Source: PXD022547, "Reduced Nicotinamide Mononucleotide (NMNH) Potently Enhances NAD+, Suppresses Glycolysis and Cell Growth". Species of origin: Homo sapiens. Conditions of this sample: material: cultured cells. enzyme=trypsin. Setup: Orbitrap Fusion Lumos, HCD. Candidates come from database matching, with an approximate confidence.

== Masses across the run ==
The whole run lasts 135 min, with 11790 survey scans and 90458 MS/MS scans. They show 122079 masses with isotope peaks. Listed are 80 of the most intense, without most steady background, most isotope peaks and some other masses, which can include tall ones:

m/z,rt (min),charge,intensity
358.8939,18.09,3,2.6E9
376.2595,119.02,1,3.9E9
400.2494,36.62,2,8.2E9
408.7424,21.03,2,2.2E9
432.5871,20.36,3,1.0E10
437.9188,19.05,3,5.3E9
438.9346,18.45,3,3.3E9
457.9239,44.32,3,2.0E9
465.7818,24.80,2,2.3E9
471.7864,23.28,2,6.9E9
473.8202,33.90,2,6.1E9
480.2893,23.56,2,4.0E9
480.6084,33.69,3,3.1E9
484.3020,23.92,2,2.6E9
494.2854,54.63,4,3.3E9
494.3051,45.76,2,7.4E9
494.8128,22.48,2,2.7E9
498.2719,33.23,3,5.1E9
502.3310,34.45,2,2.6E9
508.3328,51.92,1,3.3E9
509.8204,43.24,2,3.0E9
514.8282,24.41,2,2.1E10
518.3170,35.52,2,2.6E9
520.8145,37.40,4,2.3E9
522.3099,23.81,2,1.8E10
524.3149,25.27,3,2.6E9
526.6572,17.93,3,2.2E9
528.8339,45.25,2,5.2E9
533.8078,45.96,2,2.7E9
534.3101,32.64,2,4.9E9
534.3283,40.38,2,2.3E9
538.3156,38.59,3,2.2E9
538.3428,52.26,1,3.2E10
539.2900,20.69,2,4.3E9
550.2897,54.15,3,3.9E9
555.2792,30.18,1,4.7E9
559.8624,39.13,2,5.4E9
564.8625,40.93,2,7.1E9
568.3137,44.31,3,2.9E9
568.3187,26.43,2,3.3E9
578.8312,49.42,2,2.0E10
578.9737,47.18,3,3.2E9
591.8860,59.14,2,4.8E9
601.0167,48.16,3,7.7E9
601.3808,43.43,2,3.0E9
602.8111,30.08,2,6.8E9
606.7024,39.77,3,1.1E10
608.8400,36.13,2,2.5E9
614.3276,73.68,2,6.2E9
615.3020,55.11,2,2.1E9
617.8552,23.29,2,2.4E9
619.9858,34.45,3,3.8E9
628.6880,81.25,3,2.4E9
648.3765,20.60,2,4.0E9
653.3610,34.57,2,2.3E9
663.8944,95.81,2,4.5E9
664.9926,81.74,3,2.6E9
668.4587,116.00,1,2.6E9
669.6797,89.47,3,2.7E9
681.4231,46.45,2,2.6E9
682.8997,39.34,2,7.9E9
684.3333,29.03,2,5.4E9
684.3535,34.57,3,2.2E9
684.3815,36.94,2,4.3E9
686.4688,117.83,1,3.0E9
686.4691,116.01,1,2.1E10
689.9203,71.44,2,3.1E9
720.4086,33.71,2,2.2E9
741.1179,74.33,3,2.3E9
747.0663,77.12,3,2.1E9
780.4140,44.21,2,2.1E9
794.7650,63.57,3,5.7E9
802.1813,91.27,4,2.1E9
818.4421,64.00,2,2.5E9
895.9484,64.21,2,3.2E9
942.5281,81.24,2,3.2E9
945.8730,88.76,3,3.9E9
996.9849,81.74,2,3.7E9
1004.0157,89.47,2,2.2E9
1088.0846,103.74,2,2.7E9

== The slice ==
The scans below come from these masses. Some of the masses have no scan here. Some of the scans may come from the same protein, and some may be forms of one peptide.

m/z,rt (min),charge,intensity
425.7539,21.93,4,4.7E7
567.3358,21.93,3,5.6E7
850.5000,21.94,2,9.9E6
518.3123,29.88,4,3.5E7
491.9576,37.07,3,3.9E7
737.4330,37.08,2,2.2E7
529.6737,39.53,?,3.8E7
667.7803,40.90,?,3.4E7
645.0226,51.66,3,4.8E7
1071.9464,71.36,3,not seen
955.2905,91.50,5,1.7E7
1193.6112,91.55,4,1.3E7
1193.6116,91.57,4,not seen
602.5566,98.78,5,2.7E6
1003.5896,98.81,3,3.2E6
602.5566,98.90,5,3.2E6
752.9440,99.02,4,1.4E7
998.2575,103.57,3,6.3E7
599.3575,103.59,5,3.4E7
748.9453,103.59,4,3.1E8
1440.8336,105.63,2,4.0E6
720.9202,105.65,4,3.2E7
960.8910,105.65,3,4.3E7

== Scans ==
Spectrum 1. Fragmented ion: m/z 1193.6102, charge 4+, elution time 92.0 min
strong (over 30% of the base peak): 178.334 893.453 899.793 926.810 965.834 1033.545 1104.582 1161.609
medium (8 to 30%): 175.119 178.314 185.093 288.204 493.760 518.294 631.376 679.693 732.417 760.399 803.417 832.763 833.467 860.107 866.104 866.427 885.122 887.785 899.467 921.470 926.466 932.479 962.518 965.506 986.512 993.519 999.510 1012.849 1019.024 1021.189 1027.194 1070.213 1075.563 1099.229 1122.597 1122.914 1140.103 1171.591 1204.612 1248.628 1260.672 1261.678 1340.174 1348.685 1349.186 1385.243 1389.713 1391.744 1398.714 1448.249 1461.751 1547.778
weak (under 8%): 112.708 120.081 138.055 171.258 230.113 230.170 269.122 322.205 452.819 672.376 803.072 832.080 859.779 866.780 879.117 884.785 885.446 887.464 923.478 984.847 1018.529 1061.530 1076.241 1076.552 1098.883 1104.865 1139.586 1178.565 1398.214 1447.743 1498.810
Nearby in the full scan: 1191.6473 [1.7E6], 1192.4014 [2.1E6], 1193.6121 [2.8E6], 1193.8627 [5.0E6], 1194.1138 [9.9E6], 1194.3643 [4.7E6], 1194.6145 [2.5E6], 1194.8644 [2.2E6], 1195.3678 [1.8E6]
Peak labels:
y1 175.119
cleaved tag 230.170
y2 288.204
b6++ 493.760
y4 518.294
y5 631.376
b7++ 672.376
y6 732.417
b15+++ 803.072
b16+++ 832.080
y7 833.467
b18+++ 899.467
b19+++ 932.479
y8 962.518
b20+++ 965.506
b20+++ 13C 965.834
b6 986.512
b12++ 1018.529
b12++ 13C 1019.024
y9 1033.545
b23+++ 1075.563
y10 1104.582
b14++ 1139.586
y11 1161.609
y12 1260.672
y12 13C 1261.678
b18-NH3++ 1340.174
b18++ 1348.685
b18++ 13C 1349.186
y13 1389.713
b19++ 1398.214
b20++ 1447.743
y15 1547.778
Matches:
  [+229.1629]-NREELDK[+229.1629]YWSQQIEESTTVVTTQSAEVGAAETTLTELR (firm)
From: Keratin, type I cytoskeletal 18 (KRT18, P05783) (or a close relative)

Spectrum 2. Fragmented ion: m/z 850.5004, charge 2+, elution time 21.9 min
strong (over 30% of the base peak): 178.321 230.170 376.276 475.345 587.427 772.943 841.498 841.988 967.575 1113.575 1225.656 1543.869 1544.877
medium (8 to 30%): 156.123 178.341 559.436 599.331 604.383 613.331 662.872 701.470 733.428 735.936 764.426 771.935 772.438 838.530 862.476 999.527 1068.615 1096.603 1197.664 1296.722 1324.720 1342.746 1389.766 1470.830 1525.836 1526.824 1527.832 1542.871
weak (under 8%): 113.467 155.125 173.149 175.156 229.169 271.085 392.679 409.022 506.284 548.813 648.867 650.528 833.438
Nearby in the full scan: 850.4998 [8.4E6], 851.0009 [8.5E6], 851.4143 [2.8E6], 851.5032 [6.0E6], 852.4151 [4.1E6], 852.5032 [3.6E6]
Peak labels:
cleaved tag 230.170
y1 376.276
y2 475.345
b5++ 548.813
a1 559.436
b1 587.427
y3 604.383
b6++ 613.331
b7++ 662.872
b2 701.470
y4 733.428
b3 838.530
p-H2O++ 841.498
p-NH3++ 841.988
y5 862.476
b4 967.575
y6 999.527
a5 1068.615
b5 1096.603
y7 1113.575
a6 1197.664
b6 1225.656
a7 1296.722
b7 1324.720
Matches:
  [+229.1629]-K[+229.1629]NHEEEVK[+229.1629] (firm)
From: Keratin, type I cytoskeletal 18 (KRT18, P05783) (or a close relative)

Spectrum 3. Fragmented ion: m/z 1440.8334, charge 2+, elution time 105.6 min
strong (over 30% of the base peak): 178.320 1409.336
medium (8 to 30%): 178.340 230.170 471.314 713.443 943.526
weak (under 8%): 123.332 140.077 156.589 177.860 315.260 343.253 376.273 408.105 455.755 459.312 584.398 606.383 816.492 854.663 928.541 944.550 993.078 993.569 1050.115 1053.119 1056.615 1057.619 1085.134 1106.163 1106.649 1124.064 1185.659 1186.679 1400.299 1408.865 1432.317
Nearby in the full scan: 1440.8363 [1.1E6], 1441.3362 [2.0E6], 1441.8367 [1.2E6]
Peak labels:
cleaved tag 230.170
a1 315.260
b1 343.253
y1 376.273
y2-CH4SO 459.312
b2 471.314
b3 584.398
y3-CH4SO 606.383
b4 713.443
b12++ 928.541
b6 943.526
b13++ 993.078
b7 1056.615
b15++ 1106.163
b8 1185.659
p-NH3++ 1432.317
Matches:
  [+229.1629]-LQLETEIEALK[+229.1629]EELLFM[+15.9949]K[+229.1629] (firm)
From: Keratin, type I cytoskeletal 18 (KRT18, P05783) (or a close relative)

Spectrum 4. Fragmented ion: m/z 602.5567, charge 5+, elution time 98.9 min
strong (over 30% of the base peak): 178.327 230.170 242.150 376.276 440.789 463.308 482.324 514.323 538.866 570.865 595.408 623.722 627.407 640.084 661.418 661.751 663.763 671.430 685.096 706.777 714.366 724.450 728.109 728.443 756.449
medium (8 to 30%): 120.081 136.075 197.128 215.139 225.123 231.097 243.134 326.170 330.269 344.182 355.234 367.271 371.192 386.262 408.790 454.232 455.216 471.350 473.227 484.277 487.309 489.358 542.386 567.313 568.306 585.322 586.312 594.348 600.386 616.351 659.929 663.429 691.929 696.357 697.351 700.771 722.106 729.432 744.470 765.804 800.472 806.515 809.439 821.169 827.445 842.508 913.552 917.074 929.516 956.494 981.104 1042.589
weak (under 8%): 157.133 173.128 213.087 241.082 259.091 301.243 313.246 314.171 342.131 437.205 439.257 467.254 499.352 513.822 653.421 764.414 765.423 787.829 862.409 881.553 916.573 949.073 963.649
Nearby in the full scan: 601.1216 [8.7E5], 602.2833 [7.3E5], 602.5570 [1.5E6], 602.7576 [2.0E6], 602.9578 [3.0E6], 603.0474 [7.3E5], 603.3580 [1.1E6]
Peak labels:
imm(F) 120.081
int. ET-H2O 213.087
int. LE-CO 215.139
b2-NH3 225.123
cleaved tag 230.170
int. ET 231.097
int. EE-H2O 241.082
b2 242.150
int. LE 243.134
int. EE 259.091
int. IEA 314.171
int. LET-H2O 326.170
int. LET 344.182
b3 355.234
y2++ 367.271
int. QLE 371.192
y1 376.276
y3-CH4SO++ 408.790
y3++ 440.789
b4-NH3 467.254
int. LK[+229.1629] 471.350
int. LETE 473.227
y4-CH4SO++ 482.324
b4 484.277
int. K[+229.1629]E 487.309
y4++ 514.323
y5-CH4SO++ 538.866
int. ALK[+229.1629] 542.386
b5-H2O 567.313
y5++ 570.865
b5 585.322
y6-CH4SO++ 595.408
int. K[+229.1629]EE 616.351
y9+++ 623.722
y6++ 627.407
y7-CH4SO++ 659.929
y10+++ 661.418
y10+++ 13C 661.751
int. EALK[+229.1629] 671.430
y11+++ 685.096
y7++ 691.929
b6-H2O 696.357
b6 714.366
y8-CH4SO++ 724.450
y12+++ 728.109
y12+++ 13C 728.443
int. LK[+229.1629]EE 729.432
y8++ 756.449
y13+++ 765.804
b7-H2O 809.439
b7 827.445
y15+++ 842.508
b8 956.494
Matches:
  LQLETEIEALK[+229.1629]EELLFM[+15.9949]K[+229.1629]K[+229.1629] (firm)
From: Keratin, type I cytoskeletal 18 (KRT18, P05783) (or a close relative)

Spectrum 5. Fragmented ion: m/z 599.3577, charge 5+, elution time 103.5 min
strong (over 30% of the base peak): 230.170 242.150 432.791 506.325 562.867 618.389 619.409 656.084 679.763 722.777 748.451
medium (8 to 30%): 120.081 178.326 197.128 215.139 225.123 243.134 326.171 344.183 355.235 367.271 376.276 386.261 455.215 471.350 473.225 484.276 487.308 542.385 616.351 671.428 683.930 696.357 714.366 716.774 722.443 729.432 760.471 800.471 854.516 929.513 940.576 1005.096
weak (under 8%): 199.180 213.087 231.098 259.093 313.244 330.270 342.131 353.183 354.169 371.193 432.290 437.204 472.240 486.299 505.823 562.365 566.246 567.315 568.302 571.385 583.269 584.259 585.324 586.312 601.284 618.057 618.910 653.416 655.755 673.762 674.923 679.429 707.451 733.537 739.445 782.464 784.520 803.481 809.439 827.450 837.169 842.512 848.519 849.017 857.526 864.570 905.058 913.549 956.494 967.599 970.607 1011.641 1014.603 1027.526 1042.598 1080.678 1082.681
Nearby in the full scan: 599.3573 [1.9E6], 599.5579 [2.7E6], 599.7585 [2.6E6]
Compared with scan 4, this peptide measures about 15.99 Da lighter. Shared peaks include that scan's b3, b4, b5, b6, b7, b8, y1 and y2++. Moved by the same mass, divided by the ion's charge: scan 4's y3++ to 432.791, y4++ to 506.325, y5++ to 562.867, y6++ to 619.409, y7++ to 683.930.
Peak labels:
imm(F) 120.081
int. ET-H2O 213.087
int. LE-CO 215.139
b2-NH3 225.123
cleaved tag 230.170
int. ET 231.098
b2 242.150
int. LE 243.134
int. EE 259.093
int. LET-H2O 326.171
int. LET 344.183
int. QLE-H2O 353.183
b3 355.235
y2++ 367.271
int. QLE 371.193
y1 376.276
y3++ 432.791
int. LK[+229.1629] 471.350
int. QLET 472.240
int. LETE 473.225
b4 484.276
int. K[+229.1629]E 487.308
y4++ 506.325
int. ALK[+229.1629] 542.385
y5++ 562.867
b5-H2O 567.315
b5-NH3 568.302
b5 585.324
int. K[+229.1629]EE 616.351
y9+++ 618.389
y6++ 619.409
y10+++ 656.084
int. EALK[+229.1629] 671.428
y7-H2O++ 674.923
y11+++ 679.763
y7++ 683.930
b6-H2O 696.357
b6 714.366
y12+++ 722.777
int. LK[+229.1629]EE 729.432
y2 733.537
y8-H2O++ 739.445
y8++ 748.451
y13+++ 760.471
y14+++ 803.481
b7-H2O 809.439
b7 827.450
y15+++ 837.169
y3 864.570
b8 956.494
y4 1011.641
b9 1027.526
Matches:
  LQLETEIEALK[+229.1629]EELLFMK[+229.1629]K[+229.1629] (firm)
From: Keratin, type I cytoskeletal 18 (KRT18, P05783) (or a close relative)

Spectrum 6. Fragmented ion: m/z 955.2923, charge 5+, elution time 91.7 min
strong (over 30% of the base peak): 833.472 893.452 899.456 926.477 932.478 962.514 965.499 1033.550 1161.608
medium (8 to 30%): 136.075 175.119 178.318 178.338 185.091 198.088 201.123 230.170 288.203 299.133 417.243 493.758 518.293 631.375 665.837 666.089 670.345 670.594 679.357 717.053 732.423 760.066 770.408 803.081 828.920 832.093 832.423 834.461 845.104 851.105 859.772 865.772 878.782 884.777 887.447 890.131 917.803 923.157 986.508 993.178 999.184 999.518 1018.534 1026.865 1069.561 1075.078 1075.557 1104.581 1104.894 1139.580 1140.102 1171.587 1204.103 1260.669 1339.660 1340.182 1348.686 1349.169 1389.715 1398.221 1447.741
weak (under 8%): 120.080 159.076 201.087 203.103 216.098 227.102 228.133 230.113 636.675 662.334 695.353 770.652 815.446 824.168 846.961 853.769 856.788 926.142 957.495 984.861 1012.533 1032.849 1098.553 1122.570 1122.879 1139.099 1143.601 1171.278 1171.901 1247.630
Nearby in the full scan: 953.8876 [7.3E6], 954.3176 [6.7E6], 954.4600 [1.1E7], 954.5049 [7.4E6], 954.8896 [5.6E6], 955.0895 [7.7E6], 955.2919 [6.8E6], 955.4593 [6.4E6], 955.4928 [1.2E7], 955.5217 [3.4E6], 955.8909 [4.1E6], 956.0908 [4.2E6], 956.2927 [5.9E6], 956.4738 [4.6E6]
Peak labels:
imm(Y) 136.075
int. SA 159.076
y1 175.119
int. TT-H2O 185.091
int. SQ-H2O 198.088
int. AE 201.087
int. TV 201.123
int. TT 203.103
int. SQ 216.098
int. VGA 228.133
int. TQ 230.113
cleaved tag 230.170
y2 288.203
y3 417.243
b6++ 493.758
y4 518.293
y5 631.375
b11+++ 636.675
b12+++ 679.357
b13+++ 717.053
y6 732.423
b14+++ 760.066
b15+++ 803.081
b16+++ 832.093
b16+++ 13C 832.423
y7 833.472
b9++ 846.961
b17+++ 865.772
b18+++ 899.456
b19+++ 932.478
y8 962.514
b20+++ 965.499
b6 986.508
b21+++ 999.184
b21+++ 13C 999.518
b12++ 1018.534
y9 1033.550
b13++ 1075.078
b23+++ 1075.557
y10 1104.581
y11-H2O 1143.601
y11 1161.608
b15++ 1204.103
b16++ 1247.630
y12 1260.669
b18-H2O++ 1339.660
b18++ 1348.686
y13 1389.715
b19++ 1398.221
b20++ 1447.741
Matches:
  [+229.1629]-NREELDK[+229.1629]YWSQQIEESTTVVTTQSAEVGAAETTLTELR as its M+1 isotope (firm)
From: Keratin, type I cytoskeletal 18 (KRT18, P05783) (or a close relative)

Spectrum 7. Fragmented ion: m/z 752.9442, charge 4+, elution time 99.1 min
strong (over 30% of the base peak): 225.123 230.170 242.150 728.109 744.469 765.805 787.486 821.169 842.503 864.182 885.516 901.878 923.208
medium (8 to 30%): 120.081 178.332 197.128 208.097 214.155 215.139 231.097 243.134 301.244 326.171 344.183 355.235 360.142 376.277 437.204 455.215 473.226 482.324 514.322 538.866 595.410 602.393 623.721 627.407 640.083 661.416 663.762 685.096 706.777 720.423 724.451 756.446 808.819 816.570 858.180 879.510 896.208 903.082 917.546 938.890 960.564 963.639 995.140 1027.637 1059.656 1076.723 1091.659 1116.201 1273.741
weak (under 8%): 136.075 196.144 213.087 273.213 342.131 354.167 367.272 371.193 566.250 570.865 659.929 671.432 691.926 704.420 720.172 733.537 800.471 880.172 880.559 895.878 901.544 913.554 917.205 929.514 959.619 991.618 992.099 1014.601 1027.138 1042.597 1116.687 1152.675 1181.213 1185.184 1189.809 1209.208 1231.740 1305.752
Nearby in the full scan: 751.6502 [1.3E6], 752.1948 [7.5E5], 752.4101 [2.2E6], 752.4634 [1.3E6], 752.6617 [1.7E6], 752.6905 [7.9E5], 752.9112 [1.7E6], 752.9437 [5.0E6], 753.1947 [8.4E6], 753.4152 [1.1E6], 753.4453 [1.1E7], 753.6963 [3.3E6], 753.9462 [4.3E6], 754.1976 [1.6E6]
Same neutral mass as scan 4, in a different charge state and at about the same time. The peaks in common include scan 4's y7++, y8++, y9+++, y10+++, y11+++, y12+++, y13+++ and y15+++.
Peak labels:
imm(F) 120.081
a2 214.155
b2-NH3 225.123
cleaved tag 230.170
b2 242.150
int. LET-H2O 326.171
int. ETE-H2O 342.131
int. LET 344.183
b3 355.235
int. ETE 360.142
y2++ 367.272
int. QLE 371.193
y1 376.277
int. LETE 473.226
y4-CH4SO++ 482.324
y4++ 514.322
y5-CH4SO++ 538.866
y5++ 570.865
y6-CH4SO++ 595.410
y9+++ 623.721
y6++ 627.407
y7-CH4SO++ 659.929
y10+++ 661.416
int. EALK[+229.1629] 671.432
y11+++ 685.096
y7++ 691.926
y8-CH4SO++ 724.451
y12+++ 728.109
y2 733.537
y8++ 756.446
y13+++ 765.805
y14+++ 808.819
y3-CH4SO 816.570
y15+++ 842.503
y16+++ 885.516
y17+++ 923.208
y10-CH4SO++ 959.619
y4-CH4SO 963.639
y10++ 991.618
y11-CH4SO++ 995.140
y11++ 1027.138
y4 1027.637
y12-CH4SO++ 1059.656
y5-CH4SO 1076.723
y12++ 1091.659
y6-CH4SO 1189.809
Matches:
  LQLETEIEALK[+229.1629]EELLFM[+15.9949]K[+229.1629]K[+229.1629] (firm)
From: Keratin, type I cytoskeletal 18 (KRT18, P05783) (or a close relative)

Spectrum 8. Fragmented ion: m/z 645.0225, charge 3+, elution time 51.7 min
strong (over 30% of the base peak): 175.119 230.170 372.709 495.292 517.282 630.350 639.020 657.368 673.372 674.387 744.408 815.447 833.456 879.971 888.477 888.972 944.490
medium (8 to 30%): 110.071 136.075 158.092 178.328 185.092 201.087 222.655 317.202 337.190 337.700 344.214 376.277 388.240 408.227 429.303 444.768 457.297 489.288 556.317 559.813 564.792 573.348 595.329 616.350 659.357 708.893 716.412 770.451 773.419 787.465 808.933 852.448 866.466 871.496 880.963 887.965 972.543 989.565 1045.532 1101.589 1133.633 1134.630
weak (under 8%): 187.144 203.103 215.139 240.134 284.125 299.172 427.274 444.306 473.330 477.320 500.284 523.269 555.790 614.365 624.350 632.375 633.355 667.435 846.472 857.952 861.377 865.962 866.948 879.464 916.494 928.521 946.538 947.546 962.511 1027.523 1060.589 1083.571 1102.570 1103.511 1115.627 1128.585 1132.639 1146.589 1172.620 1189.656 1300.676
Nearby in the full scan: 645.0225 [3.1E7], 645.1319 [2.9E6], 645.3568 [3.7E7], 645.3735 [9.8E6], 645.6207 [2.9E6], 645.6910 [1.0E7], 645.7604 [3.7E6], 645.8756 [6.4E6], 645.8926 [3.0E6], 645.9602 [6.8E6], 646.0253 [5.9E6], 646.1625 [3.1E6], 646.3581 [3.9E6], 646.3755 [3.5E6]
Peak labels:
y1-NH3 158.092
y1 175.119
int. TT-H2O 185.092
int. TL-CO 187.144
int. AE 201.087
int. TT 203.103
int. TL 215.139
y3++ 222.655
cleaved tag 230.170
int. VGAA 299.172
b1 317.202
y5++ 337.700
b2 388.240
y3-NH3 427.274
y3 444.306
y7++ 444.768
a3 489.288
y8++ 495.292
int. TELR 500.284
b3 517.282
y4-NH3 556.317
y9++ 559.813
y4 573.348
y10++ 595.329
b4 616.350
p-H2O+++ 639.020
y5-NH3 657.368
y12++ 659.357
b5 673.372
y5 674.387
y13++ 708.893
a6 716.412
b6 744.408
y6-NH3 770.451
y14++ 773.419
y6 787.465
y15++ 808.933
b7 815.447
y7-NH3 871.496
b15++ 879.971
a8 916.494
b8 944.490
y8-NH3 972.543
y8 989.565
b9-H2O 1027.523
b9 1045.532
y9-NH3 1101.589
b10-H2O 1128.585
b10 1146.589
y10-NH3 1172.620
y10 1189.656
y12-NH3 1300.676
Matches:
  [+229.1629]-SAEVGAAETTLTELRR (firm)
From: Keratin, type I cytoskeletal 18 (KRT18, P05783) (or a close relative)

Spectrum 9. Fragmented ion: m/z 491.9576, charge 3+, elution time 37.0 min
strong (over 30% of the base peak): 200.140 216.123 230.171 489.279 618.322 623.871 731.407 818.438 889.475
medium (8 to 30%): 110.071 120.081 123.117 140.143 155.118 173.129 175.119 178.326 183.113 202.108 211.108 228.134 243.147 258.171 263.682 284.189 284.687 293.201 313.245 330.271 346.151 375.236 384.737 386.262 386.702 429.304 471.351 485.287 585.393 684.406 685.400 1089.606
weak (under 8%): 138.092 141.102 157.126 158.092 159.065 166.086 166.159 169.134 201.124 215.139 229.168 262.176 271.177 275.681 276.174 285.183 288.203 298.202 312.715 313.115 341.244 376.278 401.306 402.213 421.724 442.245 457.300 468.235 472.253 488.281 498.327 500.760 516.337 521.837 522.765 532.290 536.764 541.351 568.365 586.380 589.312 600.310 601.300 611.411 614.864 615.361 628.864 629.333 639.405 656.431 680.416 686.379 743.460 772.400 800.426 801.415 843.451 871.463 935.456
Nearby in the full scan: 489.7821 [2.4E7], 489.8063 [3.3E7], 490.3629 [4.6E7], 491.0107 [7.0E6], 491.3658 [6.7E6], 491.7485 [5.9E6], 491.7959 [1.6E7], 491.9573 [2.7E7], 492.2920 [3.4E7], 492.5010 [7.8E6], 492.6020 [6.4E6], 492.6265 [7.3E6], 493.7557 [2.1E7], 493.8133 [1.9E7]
Peak labels:
y1-NH3 158.092
int. SL-CO 173.129
y1 175.119
int. SL-H2O 183.113
a2 200.140
int. SL 201.124
b2-NH3 211.108
b2 228.134
cleaved tag 230.171
y2-NH3 271.177
b3-NH3++ 284.687
y2 288.203
b3++ 293.201
y3 375.236
int. K[+229.1629]A-CO 401.306
int. K[+229.1629]A 429.304
int. LK[+229.1629] 471.351
y4-NH3 472.253
y4 489.279
int. K[+229.1629]AS-H2O 498.327
int. K[+229.1629]AS 516.337
b3-NH3 568.365
b3 585.393
y5-H2O 600.310
y5-NH3 601.300
y9-H2O++ 614.864
y9-NH3++ 615.361
y5 618.322
y9++ 623.871
b4-NH3 639.405
b4 656.431
y10++ 680.416
y6 731.407
b5 743.460
y7-H2O 800.426
y7-NH3 801.415
y7 818.438
y8-H2O 871.463
y8 889.475
Matches:
  NLK[+229.1629]ASLENSLR (firm)
From: Keratin, type I cytoskeletal 18 (KRT18, P05783) (or a close relative)

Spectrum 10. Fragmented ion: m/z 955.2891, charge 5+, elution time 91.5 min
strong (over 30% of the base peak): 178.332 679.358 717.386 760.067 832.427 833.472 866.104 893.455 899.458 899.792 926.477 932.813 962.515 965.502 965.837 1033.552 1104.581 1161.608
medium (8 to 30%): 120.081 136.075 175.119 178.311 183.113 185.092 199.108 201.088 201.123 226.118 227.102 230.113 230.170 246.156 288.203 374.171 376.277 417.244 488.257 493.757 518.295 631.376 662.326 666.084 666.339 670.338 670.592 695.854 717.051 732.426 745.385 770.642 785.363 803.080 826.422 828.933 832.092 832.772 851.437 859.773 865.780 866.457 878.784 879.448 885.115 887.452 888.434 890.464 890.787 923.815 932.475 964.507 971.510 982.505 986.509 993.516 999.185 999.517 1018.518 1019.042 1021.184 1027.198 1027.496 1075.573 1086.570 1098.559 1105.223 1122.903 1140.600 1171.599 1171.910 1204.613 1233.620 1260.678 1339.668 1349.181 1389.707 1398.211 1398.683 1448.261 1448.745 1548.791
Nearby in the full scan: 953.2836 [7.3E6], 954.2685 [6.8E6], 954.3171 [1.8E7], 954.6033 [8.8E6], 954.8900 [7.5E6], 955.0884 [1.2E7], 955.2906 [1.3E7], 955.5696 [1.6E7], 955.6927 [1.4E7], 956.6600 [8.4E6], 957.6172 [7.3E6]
Peak labels:
imm(Y) 136.075
y1 175.119
int. TV-H2O 183.113
int. AE 201.088
int. TV 201.123
int. TQ 230.113
cleaved tag 230.170
y2 288.203
y3 417.244
b6++ 493.757
y4 518.295
y5 631.376
b13+++ 717.386
y6 732.426
b16+++ 832.427
y7 833.472
b17+++ 866.104
b10++ 890.464
b18+++ 899.792
b19+++ 932.813
y8 962.515
b20+++ 965.837
b6 986.509
b21+++ 999.517
b12++ 1019.042
y9 1033.552
b13++ 1075.573
y10-H2O 1086.570
y10 1104.581
y11 1161.608
b26+++ 1171.599
b15++ 1204.613
y12 1260.678
b18++ 1349.181
y13 1389.707
b19++ 1398.683
b20++ 1448.261
Matches:
  [+229.1629]-NREELDK[+229.1629]YWSQ[+0.9840]QIEESTTVVTTQSAEVGAAETTLTELR (tentative)
  [+229.1629]-NREELDK[+229.1629]YWSQQ[+0.9840]IEESTTVVTTQSAEVGAAETTLTELR (tentative)
Too few site-determining ions to place the modification firmly.
From: Keratin, type I cytoskeletal 18 (KRT18, P05783) (or a close relative)

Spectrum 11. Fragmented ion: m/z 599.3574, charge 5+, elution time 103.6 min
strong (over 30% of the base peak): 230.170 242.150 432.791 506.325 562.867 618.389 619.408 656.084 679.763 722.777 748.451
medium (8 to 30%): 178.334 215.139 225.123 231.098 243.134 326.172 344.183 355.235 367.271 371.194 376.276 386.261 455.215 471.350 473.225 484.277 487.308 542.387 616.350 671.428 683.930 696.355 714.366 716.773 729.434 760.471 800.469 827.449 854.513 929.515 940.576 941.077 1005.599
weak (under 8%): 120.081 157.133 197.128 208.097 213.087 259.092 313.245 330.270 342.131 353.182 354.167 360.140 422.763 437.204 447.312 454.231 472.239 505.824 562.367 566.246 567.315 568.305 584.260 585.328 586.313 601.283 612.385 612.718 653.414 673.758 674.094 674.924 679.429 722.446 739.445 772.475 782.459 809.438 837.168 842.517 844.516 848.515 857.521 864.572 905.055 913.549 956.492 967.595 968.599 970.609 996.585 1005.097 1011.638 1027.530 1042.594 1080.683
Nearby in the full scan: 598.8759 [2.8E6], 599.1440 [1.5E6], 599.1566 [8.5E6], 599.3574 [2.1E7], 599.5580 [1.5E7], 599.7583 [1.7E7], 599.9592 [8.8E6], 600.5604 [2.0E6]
Same precursor as scan 5 and at about the same time. Recurring here: scan 5's y7++, y8++, y9+++, y10+++, y11+++, y12+++, y13+++ and y15+++.
Peak labels:
imm(F) 120.081
int. ET-H2O 213.087
int. LE-CO 215.139
b2-NH3 225.123
cleaved tag 230.170
int. ET 231.098
b2 242.150
int. LE 243.134
int. EE 259.092
int. LET-H2O 326.172
int. ETE-H2O 342.131
int. LET 344.183
int. QLE-H2O 353.182
b3 355.235
int. ETE 360.140
y2++ 367.271
int. QLE 371.194
y1 376.276
y3++ 432.791
int. LK[+229.1629] 471.350
int. QLET 472.239
int. LETE 473.225
b4 484.277
int. K[+229.1629]E 487.308
y4++ 506.325
int. ALK[+229.1629] 542.387
y5++ 562.867
b5-H2O 567.315
b5 585.328
int. K[+229.1629]EE 616.350
y9+++ 618.389
y6++ 619.408
y10+++ 656.084
int. EALK[+229.1629] 671.428
y7-H2O++ 674.924
y11+++ 679.763
y7++ 683.930
b6-H2O 696.355
b6 714.366
y12+++ 722.777
int. LK[+229.1629]EE 729.434
y8-H2O++ 739.445
y8++ 748.451
y13+++ 760.471
b7-H2O 809.438
b7 827.449
y15+++ 837.168
y3 864.572
b8 956.492
y4 1011.638
b9 1027.530
Matches:
  LQLETEIEALK[+229.1629]EELLFMK[+229.1629]K[+229.1629] (firm)
From: Keratin, type I cytoskeletal 18 (KRT18, P05783) (or a close relative)

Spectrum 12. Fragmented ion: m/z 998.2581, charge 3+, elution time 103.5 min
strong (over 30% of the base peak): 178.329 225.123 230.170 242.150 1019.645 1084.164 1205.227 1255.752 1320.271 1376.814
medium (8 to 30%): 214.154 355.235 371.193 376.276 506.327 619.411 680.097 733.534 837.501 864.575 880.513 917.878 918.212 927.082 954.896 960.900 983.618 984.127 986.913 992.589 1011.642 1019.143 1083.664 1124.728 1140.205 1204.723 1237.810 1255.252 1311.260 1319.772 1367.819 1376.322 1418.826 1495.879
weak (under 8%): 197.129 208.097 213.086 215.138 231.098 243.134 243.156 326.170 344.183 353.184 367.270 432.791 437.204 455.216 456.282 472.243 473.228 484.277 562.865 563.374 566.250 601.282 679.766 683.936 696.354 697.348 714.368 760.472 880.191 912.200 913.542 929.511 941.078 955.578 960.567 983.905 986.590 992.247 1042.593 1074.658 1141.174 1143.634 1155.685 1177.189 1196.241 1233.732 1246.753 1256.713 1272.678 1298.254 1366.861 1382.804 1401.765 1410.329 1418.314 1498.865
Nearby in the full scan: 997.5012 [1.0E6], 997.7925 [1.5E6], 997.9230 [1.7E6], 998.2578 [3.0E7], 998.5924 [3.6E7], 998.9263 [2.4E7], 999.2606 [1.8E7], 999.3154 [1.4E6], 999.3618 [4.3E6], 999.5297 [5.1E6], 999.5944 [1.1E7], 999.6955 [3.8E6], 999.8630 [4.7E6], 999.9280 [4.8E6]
Same neutral mass as scan 5, at another charge and at about the same time. Shared peaks include that scan's y2++, y3, y3++, y4, y4++, y5++, y6++ and y7++.
Peak labels:
int. ET-H2O 213.086
a2 214.154
int. LE-CO 215.138
b2-NH3 225.123
cleaved tag 230.170
int. ET 231.098
b2 242.150
int. LE 243.134
int. LET-H2O 326.170
int. LET 344.183
int. QLE-H2O 353.184
b3 355.235
y2++ 367.270
int. QLE 371.193
y1 376.276
y3++ 432.791
a4 456.282
int. QLET 472.243
int. LETE 473.228
b4 484.277
y4++ 506.327
y5++ 562.865
y6++ 619.411
y7++ 683.936
b6-H2O 696.354
b6-NH3 697.348
b6 714.368
y2 733.534
y3 864.575
y17+++ 917.878
y17+++ 13C 918.212
y9++ 927.082
y18+++ 960.567
y18+++ 13C 960.900
y10++ 983.618
y10++ 13C 984.127
p-NH3+++ 992.589
y4 1011.642
y11++ 1019.143
y11++ 13C 1019.645
y12-H2O++ 1074.658
y12++ 1083.664
y12++ 13C 1084.164
y5 1124.728
y13++ 1140.205
y14++ 1204.723
y14++ 13C 1205.227
y6 1237.810
y15++ 1255.252
y15++ 13C 1255.752
y16-NH3++ 1311.260
y16++ 1319.772
y16++ 13C 1320.271
y7 1366.861
y17++ 1376.322
Matches:
  LQLETEIEALK[+229.1629]EELLFMK[+229.1629]K[+229.1629] (firm)
From: Keratin, type I cytoskeletal 18 (KRT18, P05783) (or a close relative)

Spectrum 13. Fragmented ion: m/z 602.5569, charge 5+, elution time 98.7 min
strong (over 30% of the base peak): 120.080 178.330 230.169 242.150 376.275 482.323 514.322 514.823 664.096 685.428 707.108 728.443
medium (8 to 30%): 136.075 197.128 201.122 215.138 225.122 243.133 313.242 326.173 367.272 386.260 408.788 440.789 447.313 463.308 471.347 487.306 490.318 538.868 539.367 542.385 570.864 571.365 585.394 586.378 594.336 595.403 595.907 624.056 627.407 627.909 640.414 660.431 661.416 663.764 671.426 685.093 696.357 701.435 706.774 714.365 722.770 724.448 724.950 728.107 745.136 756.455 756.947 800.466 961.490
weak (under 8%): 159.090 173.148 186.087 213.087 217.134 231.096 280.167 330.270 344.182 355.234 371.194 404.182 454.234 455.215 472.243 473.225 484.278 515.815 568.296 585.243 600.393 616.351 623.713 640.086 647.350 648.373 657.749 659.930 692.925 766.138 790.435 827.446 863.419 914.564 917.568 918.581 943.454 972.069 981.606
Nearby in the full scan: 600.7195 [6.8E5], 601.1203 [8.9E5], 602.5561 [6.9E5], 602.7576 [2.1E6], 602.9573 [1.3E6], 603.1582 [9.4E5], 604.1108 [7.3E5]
Same neutral mass as scan 7, at another charge and at about the same time. Recurring here: that scan's y4++, y5++, y6++, y8++, y9+++, y10+++, y11+++ and y12+++.
Peak labels:
imm(F) 120.080
b2-NH3 225.122
cleaved tag 230.169
b2 242.150
int. LET-H2O 326.173
int. LET 344.182
b3 355.234
y2++ 367.272
int. QLE 371.194
y1 376.275
y3-CH4SO++ 408.788
y3++ 440.789
int. QLET 472.243
int. LETE 473.225
y4-CH4SO++ 482.323
b4 484.278
y4++ 514.322
y4++ 13C 514.823
y5-CH4SO++ 538.868
y5-CH4SO++ 13C 539.367
int. ALK[+229.1629] 542.385
b5-NH3 568.296
y5++ 570.864
y5++ 13C 571.365
y6-CH4SO++ 595.403
y6-CH4SO++ 13C 595.907
int. LK[+229.1629]E 600.393
int. K[+229.1629]EE 616.351
y9+++ 623.713
y6++ 627.407
y6++ 13C 627.909
y10+++ 661.416
int. EALK[+229.1629] 671.426
y11+++ 685.093
b6-H2O 696.357
b6 714.365
y8-CH4SO++ 724.448
y8-CH4SO++ 13C 724.950
y12+++ 728.107
y12+++ 13C 728.443
y8++ 756.455
b7 827.446
Matches:
  LQLETEIEALK[+229.1629]EELLFM[+15.9949]K[+229.1629]K[+229.1629] (firm)
From: Keratin, type I cytoskeletal 18 (KRT18, P05783) (or a close relative)

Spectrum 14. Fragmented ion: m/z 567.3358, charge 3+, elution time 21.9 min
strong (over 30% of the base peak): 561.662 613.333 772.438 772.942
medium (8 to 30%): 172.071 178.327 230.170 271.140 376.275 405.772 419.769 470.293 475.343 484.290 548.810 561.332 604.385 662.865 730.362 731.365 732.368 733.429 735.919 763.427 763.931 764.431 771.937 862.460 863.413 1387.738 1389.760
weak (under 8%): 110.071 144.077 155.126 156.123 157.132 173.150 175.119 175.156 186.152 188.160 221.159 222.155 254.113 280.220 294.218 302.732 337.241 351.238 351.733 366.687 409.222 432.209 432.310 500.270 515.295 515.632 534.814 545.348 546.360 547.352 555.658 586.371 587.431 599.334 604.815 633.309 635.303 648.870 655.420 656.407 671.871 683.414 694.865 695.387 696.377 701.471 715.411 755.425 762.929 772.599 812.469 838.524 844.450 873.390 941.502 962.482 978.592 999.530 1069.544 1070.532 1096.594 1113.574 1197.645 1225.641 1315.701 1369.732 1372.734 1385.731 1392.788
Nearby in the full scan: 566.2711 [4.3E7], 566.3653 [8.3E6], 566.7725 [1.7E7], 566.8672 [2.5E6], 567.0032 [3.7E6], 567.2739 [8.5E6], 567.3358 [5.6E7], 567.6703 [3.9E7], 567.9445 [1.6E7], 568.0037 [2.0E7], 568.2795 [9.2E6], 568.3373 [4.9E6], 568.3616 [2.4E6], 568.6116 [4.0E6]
Same neutral mass as scan 2, at another charge and at about the same time. Recurring here: scan 2's b6++, b7++, y1, y2, y3, y4, y6 and y7.
Peak labels:
imm(H) 110.071
cleaved tag 230.170
b1++ 294.218
b2++ 351.238
y1 376.275
b3++ 419.769
y2 475.343
b4++ 484.290
y6++ 500.270
b5++ 548.810
p-H2O+++ 561.332
p-NH3+++ 561.662
y3-H2O 586.371
b1 587.431
y3 604.385
b6-NH3++ 604.815
b6++ 613.333
b7++ 662.865
b2 701.471
y4-H2O 715.411
y4 733.429
b3 838.524
y6 999.530
y7 1113.574
Matches:
  [+229.1629]-K[+229.1629]NHEEEVK[+229.1629] (firm)
From: Keratin, type I cytoskeletal 18 (KRT18, P05783) (or a close relative)

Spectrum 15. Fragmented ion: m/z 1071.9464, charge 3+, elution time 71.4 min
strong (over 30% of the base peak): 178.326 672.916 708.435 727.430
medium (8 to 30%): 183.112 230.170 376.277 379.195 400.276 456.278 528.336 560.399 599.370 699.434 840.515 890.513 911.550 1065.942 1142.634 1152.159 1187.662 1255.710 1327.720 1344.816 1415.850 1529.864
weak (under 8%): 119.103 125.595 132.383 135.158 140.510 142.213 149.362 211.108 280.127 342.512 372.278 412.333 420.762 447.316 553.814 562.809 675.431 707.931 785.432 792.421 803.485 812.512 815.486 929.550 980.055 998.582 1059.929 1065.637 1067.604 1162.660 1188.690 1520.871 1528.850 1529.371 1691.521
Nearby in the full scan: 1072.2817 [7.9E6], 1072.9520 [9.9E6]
Peak labels:
cleaved tag 230.170
a2 372.278
y1 376.277
b2 400.276
y2 447.316
b3 528.336
y3 560.399
b4 599.370
y8++ 672.916
y4 675.431
y9-H2O++ 699.434
y9++ 708.435
b5 727.430
int. PK[+229.1629]SQD 785.432
y5 803.485
y11++ 815.486
b6 840.515
y6 890.513
b7 911.550
y13++ 929.550
y14++ 980.055
b8 998.582
p-H2O+++ 1065.942
b9-H2O 1067.604
b10 1142.634
y18++ 1152.159
b19++ 1162.660
y19++ 1187.662
b11 1255.710
b22++ 1327.720
y8 1344.816
y9 1415.850
Matches:
  [+229.1629]-GLQAQIASSGLTVEVDAPK[+229.1629]SQDLAK[+229.1629] (firm)
From: Keratin, type I cytoskeletal 18 (KRT18, P05783) (or a close relative)

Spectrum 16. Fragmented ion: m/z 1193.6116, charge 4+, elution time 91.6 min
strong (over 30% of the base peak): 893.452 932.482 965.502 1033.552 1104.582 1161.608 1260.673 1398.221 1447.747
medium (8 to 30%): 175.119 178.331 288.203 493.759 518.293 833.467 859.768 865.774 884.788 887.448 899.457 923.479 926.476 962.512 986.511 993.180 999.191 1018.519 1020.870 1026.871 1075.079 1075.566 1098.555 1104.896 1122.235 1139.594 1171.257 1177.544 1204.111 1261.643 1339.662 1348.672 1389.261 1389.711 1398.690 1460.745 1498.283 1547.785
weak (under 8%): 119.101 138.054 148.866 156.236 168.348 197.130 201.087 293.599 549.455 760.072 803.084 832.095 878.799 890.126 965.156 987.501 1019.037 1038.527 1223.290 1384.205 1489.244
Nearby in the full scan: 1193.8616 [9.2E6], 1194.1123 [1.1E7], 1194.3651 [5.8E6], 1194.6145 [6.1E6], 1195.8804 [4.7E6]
The same precursor as scan 1 and at about the same time. Shared peaks include that scan's y7, y8, y9, y10, y11, y12, y13 and y15.
Peak labels:
y1 175.119
int. AE 201.087
y2 288.203
b6++ 493.759
y4 518.293
b14+++ 760.072
b15+++ 803.084
b16+++ 832.095
y7 833.467
b17+++ 865.774
b18+++ 899.457
b19+++ 932.482
y8 962.512
b20+++ 965.502
b6 986.511
b21+++ 999.191
b12++ 1018.519
y9 1033.552
y20++ 1038.527
b13++ 1075.079
b23+++ 1075.566
y10 1104.582
b14++ 1139.594
y11 1161.608
b26+++ 1171.257
b15++ 1204.111
b28+++ 1223.290
y12 1260.673
b18-H2O++ 1339.662
b18++ 1348.672
y13 1389.711
b19++ 1398.221
b20++ 1447.747
y14 1460.745
b21-H2O++ 1489.244
b21++ 1498.283
y15 1547.785
Matches:
  [+229.1629]-NREELDK[+229.1629]YWSQQIEESTTVVTTQSAEVGAAETTLTELR (firm)
From: Keratin, type I cytoskeletal 18 (KRT18, P05783) (or a close relative)

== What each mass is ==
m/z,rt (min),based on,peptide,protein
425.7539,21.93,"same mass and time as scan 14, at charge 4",[+229.1629]-K[+229.1629]NHEEEVK[+229.1629],KRT18 (or a close relative)
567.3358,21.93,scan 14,[+229.1629]-K[+229.1629]NHEEEVK[+229.1629],KRT18 (or a close relative)
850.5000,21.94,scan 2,[+229.1629]-K[+229.1629]NHEEEVK[+229.1629],KRT18 (or a close relative)
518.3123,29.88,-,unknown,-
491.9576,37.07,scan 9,NLK[+229.1629]ASLENSLR,KRT18 (or a close relative)
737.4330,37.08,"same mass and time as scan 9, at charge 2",NLK[+229.1629]ASLENSLR,KRT18 (or a close relative)
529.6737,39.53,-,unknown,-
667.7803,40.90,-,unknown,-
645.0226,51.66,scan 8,[+229.1629]-SAEVGAAETTLTELRR,KRT18 (or a close relative)
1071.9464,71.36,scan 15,[+229.1629]-GLQAQIASSGLTVEVDAPK[+229.1629]SQDLAK[+229.1629],KRT18 (or a close relative)
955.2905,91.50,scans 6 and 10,[+229.1629]-NREELDK[+229.1629]YWSQQIEESTTVVTTQSAEVGAAETTLTELR as its M+1 isotope,KRT18 (or a close relative)
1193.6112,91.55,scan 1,[+229.1629]-NREELDK[+229.1629]YWSQQIEESTTVVTTQSAEVGAAETTLTELR,KRT18 (or a close relative)
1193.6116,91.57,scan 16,[+229.1629]-NREELDK[+229.1629]YWSQQIEESTTVVTTQSAEVGAAETTLTELR,KRT18 (or a close relative)
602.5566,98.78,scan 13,LQLETEIEALK[+229.1629]EELLFM[+15.9949]K[+229.1629]K[+229.1629],KRT18 (or a close relative)
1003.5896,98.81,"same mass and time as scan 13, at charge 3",LQLETEIEALK[+229.1629]EELLFM[+15.9949]K[+229.1629]K[+229.1629],KRT18 (or a close relative)
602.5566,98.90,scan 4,LQLETEIEALK[+229.1629]EELLFM[+15.9949]K[+229.1629]K[+229.1629],KRT18 (or a close relative)
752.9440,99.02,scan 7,LQLETEIEALK[+229.1629]EELLFM[+15.9949]K[+229.1629]K[+229.1629],KRT18 (or a close relative)
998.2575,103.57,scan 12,LQLETEIEALK[+229.1629]EELLFMK[+229.1629]K[+229.1629],KRT18 (or a close relative)
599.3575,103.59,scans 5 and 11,LQLETEIEALK[+229.1629]EELLFMK[+229.1629]K[+229.1629],KRT18 (or a close relative)
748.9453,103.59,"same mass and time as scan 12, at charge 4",LQLETEIEALK[+229.1629]EELLFMK[+229.1629]K[+229.1629],KRT18 (or a close relative)
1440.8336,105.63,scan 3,[+229.1629]-LQLETEIEALK[+229.1629]EELLFM[+15.9949]K[+229.1629],KRT18 (or a close relative)
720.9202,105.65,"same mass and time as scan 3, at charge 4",[+229.1629]-LQLETEIEALK[+229.1629]EELLFM[+15.9949]K[+229.1629],KRT18 (or a close relative)
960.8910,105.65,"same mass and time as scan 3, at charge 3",[+229.1629]-LQLETEIEALK[+229.1629]EELLFM[+15.9949]K[+229.1629],KRT18 (or a close relative)

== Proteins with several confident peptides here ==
- Scans 1, 2, 3, 4, 5, 6, 7, 8, 9, 10, 11, 12, 13, 14, 15 and 16: 7 peptides of Keratin, type I cytoskeletal 18 (KRT18, P05783). These scans cover residues 197-247, 263-301 and 315-325 of its 430 residues.